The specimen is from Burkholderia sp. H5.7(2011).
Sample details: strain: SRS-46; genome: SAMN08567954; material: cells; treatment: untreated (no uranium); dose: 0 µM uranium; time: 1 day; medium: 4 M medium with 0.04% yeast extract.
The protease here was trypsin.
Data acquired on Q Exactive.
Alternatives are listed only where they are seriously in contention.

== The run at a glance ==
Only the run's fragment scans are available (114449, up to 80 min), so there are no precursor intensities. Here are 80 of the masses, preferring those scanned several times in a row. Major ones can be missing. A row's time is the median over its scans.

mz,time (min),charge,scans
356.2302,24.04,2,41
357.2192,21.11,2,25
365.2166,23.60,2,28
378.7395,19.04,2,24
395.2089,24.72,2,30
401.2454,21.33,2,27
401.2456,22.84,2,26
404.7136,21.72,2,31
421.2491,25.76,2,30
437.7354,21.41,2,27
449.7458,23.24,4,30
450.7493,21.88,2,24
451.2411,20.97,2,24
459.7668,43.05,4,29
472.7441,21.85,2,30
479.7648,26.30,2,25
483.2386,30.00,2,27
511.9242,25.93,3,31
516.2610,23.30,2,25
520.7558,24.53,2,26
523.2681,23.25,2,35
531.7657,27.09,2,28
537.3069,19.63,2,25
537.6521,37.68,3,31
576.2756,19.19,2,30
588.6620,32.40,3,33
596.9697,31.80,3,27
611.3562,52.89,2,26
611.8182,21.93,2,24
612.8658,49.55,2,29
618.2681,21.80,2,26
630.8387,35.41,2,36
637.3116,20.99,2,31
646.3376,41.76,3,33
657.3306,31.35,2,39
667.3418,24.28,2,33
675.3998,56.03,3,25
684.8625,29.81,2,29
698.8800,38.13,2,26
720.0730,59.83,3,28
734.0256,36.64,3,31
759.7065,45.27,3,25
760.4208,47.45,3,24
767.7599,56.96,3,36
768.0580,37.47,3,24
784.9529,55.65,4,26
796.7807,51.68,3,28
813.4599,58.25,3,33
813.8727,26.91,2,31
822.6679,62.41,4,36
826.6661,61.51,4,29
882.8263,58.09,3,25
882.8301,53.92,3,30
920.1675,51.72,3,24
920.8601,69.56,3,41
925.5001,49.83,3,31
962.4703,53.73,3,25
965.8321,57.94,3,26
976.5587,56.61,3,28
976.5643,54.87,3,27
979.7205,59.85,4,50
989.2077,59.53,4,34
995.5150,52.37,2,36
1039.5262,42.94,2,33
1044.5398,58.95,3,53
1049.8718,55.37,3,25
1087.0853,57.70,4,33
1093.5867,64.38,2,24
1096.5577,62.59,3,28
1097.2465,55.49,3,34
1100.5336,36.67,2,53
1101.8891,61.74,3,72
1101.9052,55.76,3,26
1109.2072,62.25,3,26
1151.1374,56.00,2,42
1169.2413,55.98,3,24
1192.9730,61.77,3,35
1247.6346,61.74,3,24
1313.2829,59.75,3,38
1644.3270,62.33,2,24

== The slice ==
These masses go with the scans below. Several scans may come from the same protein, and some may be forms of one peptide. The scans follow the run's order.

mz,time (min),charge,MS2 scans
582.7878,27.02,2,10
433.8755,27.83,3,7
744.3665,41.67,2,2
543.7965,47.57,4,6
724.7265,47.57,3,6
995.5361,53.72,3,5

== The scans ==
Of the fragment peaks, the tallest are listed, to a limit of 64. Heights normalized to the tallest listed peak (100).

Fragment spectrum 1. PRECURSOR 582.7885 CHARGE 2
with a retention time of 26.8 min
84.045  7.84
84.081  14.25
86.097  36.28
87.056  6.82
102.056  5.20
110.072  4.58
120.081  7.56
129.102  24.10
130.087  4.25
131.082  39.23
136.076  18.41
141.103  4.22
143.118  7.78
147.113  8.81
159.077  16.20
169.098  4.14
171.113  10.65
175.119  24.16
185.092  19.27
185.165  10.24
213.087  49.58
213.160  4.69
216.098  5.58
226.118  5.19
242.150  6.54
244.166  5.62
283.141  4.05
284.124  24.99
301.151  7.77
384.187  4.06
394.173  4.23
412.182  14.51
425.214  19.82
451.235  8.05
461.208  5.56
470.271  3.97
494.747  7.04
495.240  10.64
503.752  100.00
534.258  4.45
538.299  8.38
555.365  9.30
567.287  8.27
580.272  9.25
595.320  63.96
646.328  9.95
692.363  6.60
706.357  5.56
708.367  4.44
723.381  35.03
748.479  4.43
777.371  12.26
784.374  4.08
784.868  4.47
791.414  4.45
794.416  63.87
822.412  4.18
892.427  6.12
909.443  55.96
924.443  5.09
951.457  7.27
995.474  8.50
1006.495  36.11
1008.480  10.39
Assignment: SAPDAQGLSYR (secure)
From: Phosphoribosylformylglycinamidine cyclo-ligase (purM, A0A118HJD7, Burkholderia ubonensis)
Identified fragments: y9 2+ (503.752) | y5 (595.320) | y7 (794.416) | y8 (909.443) | internal PD (213.087) | a2 (131.082) | imm(L/I) (86.097) | y9 (1006.495) | y6 (723.381) | internal APD (284.124) | y1 (175.119) | y3 (425.214) | internal PD-CO (185.092) | imm(Y) (136.076) | b2 (159.077) | internal PDAQ (412.182) | internal GL (171.113) | y9-NH3 2+ (495.240) | y4 (538.299) | imm(Q-NH3) (84.045) | internal GL-CO (143.118) | y9-H2O 2+ (494.747) | y6-NH3 (706.357) | internal AP-CO (141.103) | internal AP (169.098)

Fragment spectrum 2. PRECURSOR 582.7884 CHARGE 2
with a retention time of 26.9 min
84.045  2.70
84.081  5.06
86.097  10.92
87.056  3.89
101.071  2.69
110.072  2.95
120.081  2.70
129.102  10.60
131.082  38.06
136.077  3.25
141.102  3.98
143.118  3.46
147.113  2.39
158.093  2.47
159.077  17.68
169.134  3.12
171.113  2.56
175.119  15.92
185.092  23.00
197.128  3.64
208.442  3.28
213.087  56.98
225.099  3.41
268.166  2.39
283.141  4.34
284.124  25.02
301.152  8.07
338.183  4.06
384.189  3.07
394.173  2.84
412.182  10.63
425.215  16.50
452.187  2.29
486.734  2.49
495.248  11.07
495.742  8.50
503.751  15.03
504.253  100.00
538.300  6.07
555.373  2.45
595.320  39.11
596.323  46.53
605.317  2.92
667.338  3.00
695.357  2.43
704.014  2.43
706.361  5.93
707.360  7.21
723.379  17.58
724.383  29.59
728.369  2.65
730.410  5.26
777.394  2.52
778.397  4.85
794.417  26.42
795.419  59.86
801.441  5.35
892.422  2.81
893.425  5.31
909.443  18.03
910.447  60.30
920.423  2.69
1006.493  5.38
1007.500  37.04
The same precursor as scan 1 and at about the same time. Recurring here: that scan's y3, y4, y5, y6, y7, y8, y9 and y9 2+.
Assignment: SAPDAQGLSYR (secure)
From: Phosphoribosylformylglycinamidine cyclo-ligase (purM, A0A118HJD7, Burkholderia ubonensis)
Identified fragments: y5 (595.320) | a2 (131.082) | y7 (794.417) | internal APD (284.124) | y8 (909.443) | b2 (159.077) | y6 (723.379) | y3 (425.215) | y1 (175.119) | y9 2+ (503.751) | imm(L/I) (86.097) | internal PDAQ (412.182) | y4 (538.300) | y9 (1006.493) | y2 (338.183) | imm(Y) (136.077) | y8-NH3 (892.422) | imm(Q-NH3) (84.045) | imm(Q) (101.071) | y7-NH3 (777.394) | y1-NH3 (158.093)

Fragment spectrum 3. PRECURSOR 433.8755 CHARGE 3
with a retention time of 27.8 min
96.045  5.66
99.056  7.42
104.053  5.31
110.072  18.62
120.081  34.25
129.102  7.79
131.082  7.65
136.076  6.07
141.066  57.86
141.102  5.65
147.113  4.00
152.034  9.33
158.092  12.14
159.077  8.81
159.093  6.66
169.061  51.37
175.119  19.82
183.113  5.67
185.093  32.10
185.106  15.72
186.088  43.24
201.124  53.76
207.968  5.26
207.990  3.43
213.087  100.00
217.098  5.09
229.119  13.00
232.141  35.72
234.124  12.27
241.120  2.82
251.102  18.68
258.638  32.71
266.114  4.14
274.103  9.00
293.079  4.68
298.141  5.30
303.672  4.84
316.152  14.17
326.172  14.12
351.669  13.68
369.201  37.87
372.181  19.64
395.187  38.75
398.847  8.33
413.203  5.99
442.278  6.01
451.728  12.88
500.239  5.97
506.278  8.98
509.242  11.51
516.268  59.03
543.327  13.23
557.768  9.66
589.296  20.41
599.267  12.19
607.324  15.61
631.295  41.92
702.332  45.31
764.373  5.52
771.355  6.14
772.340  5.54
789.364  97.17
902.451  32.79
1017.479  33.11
Assignment: ANPDLSADFHGR (secure)
From: Phosphoribosylformylglycinamidine cyclo-ligase (purM, A0A118HJD7, Burkholderia ubonensis)
Identified fragments: internal PD (213.087) | y7 (789.364) | y4 (516.268) | internal SA-H2O (141.066) | internal LS (201.124) | b2-NH3 (169.061) | y6 (702.332) | b2 (186.088) | y5 (631.295) | y7 2+ (395.187) | y3 (369.201) | y2 (232.141) | imm(F) (120.081) | y9 (1017.479) | y8 (902.451) | y4 2+ (258.638) | internal PD-CO (185.093) | y1 (175.119) | y10 3+ (372.181) | imm(H) (110.072) | y3 2+ (185.106) | y5 2+ (316.152) | internal PDL (326.172) | y6 2+ (351.669) | internal DL (229.119) | y8 2+ (451.728) | internal PDLSAD (599.267) | a2 (158.092) | y9 2+ (509.242) | y10 2+ (557.768) | internal SAD (274.103) | internal SA (159.077) | internal SA-CO (131.082) | y7-H2O (771.355) | internal PDLS (413.203) | y9-H2O 2+ (500.239) | internal LS-H2O (183.113) | y7-NH3 (772.340) | b3-NH3 (266.114)

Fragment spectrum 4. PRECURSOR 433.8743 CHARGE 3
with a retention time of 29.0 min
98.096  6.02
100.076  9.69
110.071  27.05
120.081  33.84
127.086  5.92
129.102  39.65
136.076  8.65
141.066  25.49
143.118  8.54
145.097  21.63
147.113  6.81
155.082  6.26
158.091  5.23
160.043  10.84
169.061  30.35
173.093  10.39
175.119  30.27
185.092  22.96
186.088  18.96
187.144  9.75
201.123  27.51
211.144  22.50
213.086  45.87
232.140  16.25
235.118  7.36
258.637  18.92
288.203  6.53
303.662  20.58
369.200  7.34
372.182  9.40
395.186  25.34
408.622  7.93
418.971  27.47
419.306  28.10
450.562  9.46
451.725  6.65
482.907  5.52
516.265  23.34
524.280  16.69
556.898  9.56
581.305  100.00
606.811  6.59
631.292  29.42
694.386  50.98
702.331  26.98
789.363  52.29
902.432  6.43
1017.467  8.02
Same precursor as scan 3. The peaks in common include that scan's y5, y6, y7, y7 2+, y8, y8 2+, y9 and y10 3+.
Assignment: ANPDLSADFHGR (secure)
From: Phosphoribosylformylglycinamidine cyclo-ligase (purM, A0A118HJD7, Burkholderia ubonensis)
Identified fragments: y7 (789.363) | imm(F) (120.081) | b2-NH3 (169.061) | y1 (175.119) | y5 (631.292) | imm(H) (110.071) | y6 (702.331) | y7 2+ (395.186) | y4 (516.265) | b2 (186.088) | y4 2+ (258.637) | y2 (232.140) | y10 3+ (372.182) | y9 (1017.467) | y3 (369.200) | y8 2+ (451.725) | y8 (902.432) | a2 (158.091)

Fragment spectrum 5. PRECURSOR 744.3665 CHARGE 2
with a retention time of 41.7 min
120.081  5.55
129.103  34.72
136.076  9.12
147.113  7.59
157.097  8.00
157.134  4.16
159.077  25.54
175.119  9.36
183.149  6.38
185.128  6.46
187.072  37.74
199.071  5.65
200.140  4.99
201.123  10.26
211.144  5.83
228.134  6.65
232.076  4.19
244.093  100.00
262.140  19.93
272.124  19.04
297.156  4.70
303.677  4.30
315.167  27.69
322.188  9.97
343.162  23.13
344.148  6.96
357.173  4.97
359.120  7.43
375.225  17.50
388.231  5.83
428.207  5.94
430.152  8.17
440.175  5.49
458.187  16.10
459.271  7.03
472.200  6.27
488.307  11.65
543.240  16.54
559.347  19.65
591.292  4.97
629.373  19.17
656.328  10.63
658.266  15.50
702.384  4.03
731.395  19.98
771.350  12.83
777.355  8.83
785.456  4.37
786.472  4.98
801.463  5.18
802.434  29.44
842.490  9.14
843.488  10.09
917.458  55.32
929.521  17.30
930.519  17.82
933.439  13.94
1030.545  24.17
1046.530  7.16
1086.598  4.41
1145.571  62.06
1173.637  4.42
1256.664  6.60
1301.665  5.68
Assignment: DAGVDIDAGDALIDK (secure)
From: Phosphoribosylformylglycinamidine cyclo-ligase (purM, A0A118HJD7, Burkholderia ubonensis)
Identified fragments: b3 (244.093) | y11 (1145.571) | y9 (917.458) | b2 (187.072) | y1-H2O (129.103) | y8 (802.434) | a4 (315.167) | a2 (159.077) | y10 (1030.545) | b4 (343.162) | y7 (731.395) | y2 (262.140) | y5 (559.347) | internal GVD (272.124) | y3 (375.225) | b5 (458.187) | y4 (488.307) | internal GV (157.097) | y1 (147.113) | internal DAGD (359.120) | internal DID (344.148) | internal AGV (228.134) | internal AL (185.128) | y13 (1301.665) | b5-H2O (440.175) | internal AL-CO (157.134)

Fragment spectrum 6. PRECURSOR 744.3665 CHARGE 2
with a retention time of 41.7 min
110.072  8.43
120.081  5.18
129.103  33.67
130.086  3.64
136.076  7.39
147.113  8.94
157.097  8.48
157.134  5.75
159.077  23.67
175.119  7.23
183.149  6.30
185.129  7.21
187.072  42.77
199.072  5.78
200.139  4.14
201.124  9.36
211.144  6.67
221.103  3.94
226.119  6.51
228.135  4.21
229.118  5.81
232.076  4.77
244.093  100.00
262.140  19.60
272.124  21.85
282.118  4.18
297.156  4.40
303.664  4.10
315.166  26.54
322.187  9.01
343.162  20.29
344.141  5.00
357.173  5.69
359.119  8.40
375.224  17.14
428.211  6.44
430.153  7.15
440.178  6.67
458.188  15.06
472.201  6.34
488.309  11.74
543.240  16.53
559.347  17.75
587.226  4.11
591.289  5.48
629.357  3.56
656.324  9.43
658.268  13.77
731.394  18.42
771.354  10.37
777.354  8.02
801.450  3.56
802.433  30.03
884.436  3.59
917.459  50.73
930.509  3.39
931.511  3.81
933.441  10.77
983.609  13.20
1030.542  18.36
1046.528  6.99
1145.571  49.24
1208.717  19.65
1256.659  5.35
The same precursor as scan 5 and at about the same time. Recurring here: that scan's y3, y4, y5, y7, y8, y9, y10 and y11.
Assignment: DAGVDIDAGDALIDK (secure)
From: Phosphoribosylformylglycinamidine cyclo-ligase (purM, A0A118HJD7, Burkholderia ubonensis)
Identified fragments: b3 (244.093) | y9 (917.459) | y11 (1145.571) | b2 (187.072) | y1-H2O (129.103) | y8 (802.433) | a4 (315.166) | a2 (159.077) | internal GVD (272.124) | b4 (343.162) | y2 (262.140) | y7 (731.394) | y10 (1030.542) | y5 (559.347) | y3 (375.224) | b5 (458.188) | y4 (488.309) | internal DI-CO (201.124) | y1 (147.113) | internal GV (157.097) | internal DAGD (359.119) | internal AL (185.129) | b5-H2O (440.178) | internal DI (229.118) | internal AL-CO (157.134) | internal AGV (228.135) | y1-NH3 (130.086)

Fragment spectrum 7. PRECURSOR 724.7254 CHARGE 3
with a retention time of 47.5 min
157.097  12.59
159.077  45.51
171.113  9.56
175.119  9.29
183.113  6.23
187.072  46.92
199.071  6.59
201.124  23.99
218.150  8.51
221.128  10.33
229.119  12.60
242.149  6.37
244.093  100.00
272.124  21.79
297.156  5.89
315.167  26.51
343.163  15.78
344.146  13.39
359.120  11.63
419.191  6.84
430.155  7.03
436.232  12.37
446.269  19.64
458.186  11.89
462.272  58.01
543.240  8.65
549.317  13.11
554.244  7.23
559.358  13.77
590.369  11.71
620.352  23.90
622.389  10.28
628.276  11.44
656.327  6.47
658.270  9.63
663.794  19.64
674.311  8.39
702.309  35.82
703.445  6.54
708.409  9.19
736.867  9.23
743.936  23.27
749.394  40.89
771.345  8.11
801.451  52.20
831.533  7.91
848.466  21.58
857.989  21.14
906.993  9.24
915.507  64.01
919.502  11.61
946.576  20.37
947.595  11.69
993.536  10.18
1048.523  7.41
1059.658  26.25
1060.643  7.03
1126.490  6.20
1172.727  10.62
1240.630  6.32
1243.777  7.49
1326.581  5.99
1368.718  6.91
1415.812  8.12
Against scan 5, this peptide measures about 684.44 Da heavier. Recurring here: that scan's b2, b3, b4 and b5. Moved by the same mass: scan 5's y1 to 831.533 (y7 here), y2 to 946.576 (y8 here), y3 to 1059.658 (y9 here), y4 to 1172.727 (y10 here), y5 to 1243.777 (y11 here).
Assignment: DAGVDIDAGDALIDKIKPFAK (secure)
From: Phosphoribosylformylglycinamidine cyclo-ligase (purM, A0A118HJD7, Burkholderia ubonensis)
Identified fragments: b3 (244.093) | y17 2+ (915.507) | y4 (462.272) | y15 2+ (801.451) | b2 (187.072) | a2 (159.077) | a4 (315.167) | y9 (1059.658) | y2-NH3 (201.124) | y14 2+ (743.936) | internal GVD (272.124) | y16 2+ (857.989) | y8 (946.576) | b4 (343.163) | internal DID (344.146) | internal DI (229.119) | internal GV (157.097) | b5 (458.186) | y5 (590.369) | internal DAGD (359.120) | y10 (1172.727) | y11 2+ (622.389) | y19 2+ (993.536) | y17-NH3 2+ (906.993) | y13 2+ (708.409) | y2 (218.150) | y13 (1415.812) | y7 (831.533) | y11 (1243.777) | y6 (703.445) | y3 2+ (183.113)

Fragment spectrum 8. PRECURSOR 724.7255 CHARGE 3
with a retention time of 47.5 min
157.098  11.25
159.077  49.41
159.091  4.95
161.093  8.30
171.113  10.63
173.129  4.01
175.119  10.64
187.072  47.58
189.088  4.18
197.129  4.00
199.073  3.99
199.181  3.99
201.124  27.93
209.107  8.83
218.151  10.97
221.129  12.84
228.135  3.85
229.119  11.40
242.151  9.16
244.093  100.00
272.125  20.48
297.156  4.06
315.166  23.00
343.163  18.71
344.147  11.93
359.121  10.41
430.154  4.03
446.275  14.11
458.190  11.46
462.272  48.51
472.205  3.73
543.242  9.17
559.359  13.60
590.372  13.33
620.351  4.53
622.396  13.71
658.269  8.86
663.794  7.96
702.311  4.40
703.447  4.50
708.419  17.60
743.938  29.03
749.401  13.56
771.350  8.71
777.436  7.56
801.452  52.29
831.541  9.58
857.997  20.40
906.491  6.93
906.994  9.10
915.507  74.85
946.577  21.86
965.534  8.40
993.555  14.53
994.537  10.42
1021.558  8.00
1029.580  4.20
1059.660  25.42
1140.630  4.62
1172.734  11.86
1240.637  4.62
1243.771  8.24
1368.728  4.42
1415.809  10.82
The same precursor as scan 7 and at about the same time. The peaks in common include scan 7's y11, y11 2+, y13 2+, y14 2+, y15 2+, y16 2+, y17 2+ and y19 2+.
Assignment: DAGVDIDAGDALIDKIKPFAK (secure)
From: Phosphoribosylformylglycinamidine cyclo-ligase (purM, A0A118HJD7, Burkholderia ubonensis)
Identified fragments: b3 (244.093) | y17 2+ (915.507) | y15 2+ (801.452) | a2 (159.077) | y4 (462.272) | b2 (187.072) | y14 2+ (743.938) | y2-NH3 (201.124) | y9 (1059.660) | a4 (315.166) | y8 (946.577) | internal GVD (272.125) | y16 2+ (857.997) | b4 (343.163) | y13 2+ (708.419) | y19 2+ (993.555) | y11 2+ (622.396) | y5 (590.372) | internal DID (344.147) | y10 (1172.734) | b5 (458.190) | internal DI (229.119) | internal GV (157.098) | y2 (218.151) | internal DAGD (359.121) | y7 (831.541) | y17-NH3 2+ (906.994) | y11 (1243.771) | y17-H2O 2+ (906.491) | y6 (703.447) | internal AGV (228.135)

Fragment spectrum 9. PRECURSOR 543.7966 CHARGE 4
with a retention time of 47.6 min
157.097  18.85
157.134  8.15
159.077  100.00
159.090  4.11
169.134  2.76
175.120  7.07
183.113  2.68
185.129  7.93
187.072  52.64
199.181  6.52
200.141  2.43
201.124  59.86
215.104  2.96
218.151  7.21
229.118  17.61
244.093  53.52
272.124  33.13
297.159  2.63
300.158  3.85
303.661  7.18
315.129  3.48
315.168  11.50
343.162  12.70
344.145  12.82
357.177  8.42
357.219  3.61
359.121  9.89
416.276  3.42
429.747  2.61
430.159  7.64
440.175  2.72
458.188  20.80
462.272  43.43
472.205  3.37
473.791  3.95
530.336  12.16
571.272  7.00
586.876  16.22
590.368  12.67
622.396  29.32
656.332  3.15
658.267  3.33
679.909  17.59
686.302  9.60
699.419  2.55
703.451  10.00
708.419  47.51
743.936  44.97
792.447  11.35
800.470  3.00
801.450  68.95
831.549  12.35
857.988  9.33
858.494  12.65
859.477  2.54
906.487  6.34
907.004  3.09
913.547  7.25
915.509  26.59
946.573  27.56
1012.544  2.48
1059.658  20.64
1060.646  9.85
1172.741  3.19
The same neutral mass as scan 8, in a different charge state and at about the same time. Recurring here: that scan's y9, y10, y11 2+, y13 2+, y14 2+, y15 2+, y16 2+ and y17 2+.
Assignment: DAGVDIDAGDALIDKIKPFAK (secure)
From: Phosphoribosylformylglycinamidine cyclo-ligase (purM, A0A118HJD7, Burkholderia ubonensis)
Identified fragments: a2 (159.077) | y15 2+ (801.450) | y2-NH3 (201.124) | b3 (244.093) | b2 (187.072) | y13 2+ (708.419) | y14 2+ (743.936) | y4 (462.272) | internal GVD (272.124) | y11 2+ (622.396) | y8 (946.573) | y17 2+ (915.509) | b5 (458.188) | y9 (1059.658) | internal GV (157.097) | internal DI (229.118) | y12 2+ (679.909) | y10 2+ (586.876) | internal DID (344.145) | b4 (343.162) | y5 (590.368) | y16 2+ 13C (858.494) | y7 (831.549) | y9 2+ (530.336) | a4 (315.168) | y15-H2O 2+ (792.447) | y6 (703.451) | internal DAGD (359.121) | b7 (686.302) | y16 2+ (857.988) | internal IDAG (357.177) | internal AL-CO (157.134) | internal AL (185.129) | y2 (218.151) | b6 (571.272) | y8 2+ (473.791) | internal IDA (300.158) | internal AGDA (315.129) | y7 2+ (416.276) | y10 (1172.741) | internal VD (215.104) | b5-H2O (440.175) | y3 2+ (183.113) | y13-H2O 2+ (699.419) | y2-H2O (200.141)

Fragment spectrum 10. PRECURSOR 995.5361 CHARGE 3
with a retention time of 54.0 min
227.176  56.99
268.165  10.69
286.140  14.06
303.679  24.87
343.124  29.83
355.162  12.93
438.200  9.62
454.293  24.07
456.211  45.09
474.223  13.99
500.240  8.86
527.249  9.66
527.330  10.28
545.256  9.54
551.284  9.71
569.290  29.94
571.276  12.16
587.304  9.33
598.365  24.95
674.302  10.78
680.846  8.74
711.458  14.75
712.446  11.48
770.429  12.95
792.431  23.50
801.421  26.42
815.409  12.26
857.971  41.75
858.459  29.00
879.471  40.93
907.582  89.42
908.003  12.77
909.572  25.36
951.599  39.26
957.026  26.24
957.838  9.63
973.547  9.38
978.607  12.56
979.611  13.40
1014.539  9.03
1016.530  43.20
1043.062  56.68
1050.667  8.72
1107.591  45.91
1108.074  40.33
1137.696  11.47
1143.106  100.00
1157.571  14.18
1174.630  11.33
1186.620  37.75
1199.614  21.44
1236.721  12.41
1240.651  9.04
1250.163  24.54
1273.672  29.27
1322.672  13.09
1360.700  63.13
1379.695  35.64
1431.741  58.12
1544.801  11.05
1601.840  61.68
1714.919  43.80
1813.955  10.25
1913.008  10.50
Assignment: IIDGSTIAEGDVVLGLASSGIHSNGFSLVR (secure)
From: a variant or close relative of Phosphoribosylformylglycinamidine cyclo-ligase (purM, A0A118HJD7, Burkholderia ubonensis)
Identified fragments: y23 2+ (1143.106) | y13 (1360.700) | y16 (1601.840) | y14 (1431.741) | b2 (227.176) | y21 2+ (1043.062) | y22 2+ (1107.591) | y17 (1714.919) | y9 (1016.530) | y17 2+ (857.971) | y8 (879.471) | y11 (1186.620) | y28 2+ (1379.695) | b6-H2O (569.290) | y12 (1273.672) | y16 2+ (801.421) | y19 2+ (957.026) | y25 2+ (1250.163) | y7 (792.431) | internal IDG (286.140) | y15 (1544.801) | y29 3+ (957.838) | b6 (587.304) | y20 2+ (1014.539) | y13 2+ (680.846)

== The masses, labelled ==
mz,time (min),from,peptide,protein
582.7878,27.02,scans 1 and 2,SAPDAQGLSYR,purM
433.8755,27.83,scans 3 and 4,ANPDLSADFHGR,purM
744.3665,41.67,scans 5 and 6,DAGVDIDAGDALIDK,purM
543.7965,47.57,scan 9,DAGVDIDAGDALIDKIKPFAK,purM
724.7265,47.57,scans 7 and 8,DAGVDIDAGDALIDKIKPFAK,purM
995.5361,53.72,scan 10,IIDGSTIAEGDVVLGLASSGIHSNGFSLVR,a variant or close relative of purM

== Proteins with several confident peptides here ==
- Scans 1, 2, 3, 4, 5, 6, 7, 8, 9 and 10: 5 peptides of Phosphoribosylformylglycinamidine cyclo-ligase (purM, A0A118HJD7, Burkholderia ubonensis) or of its close relatives.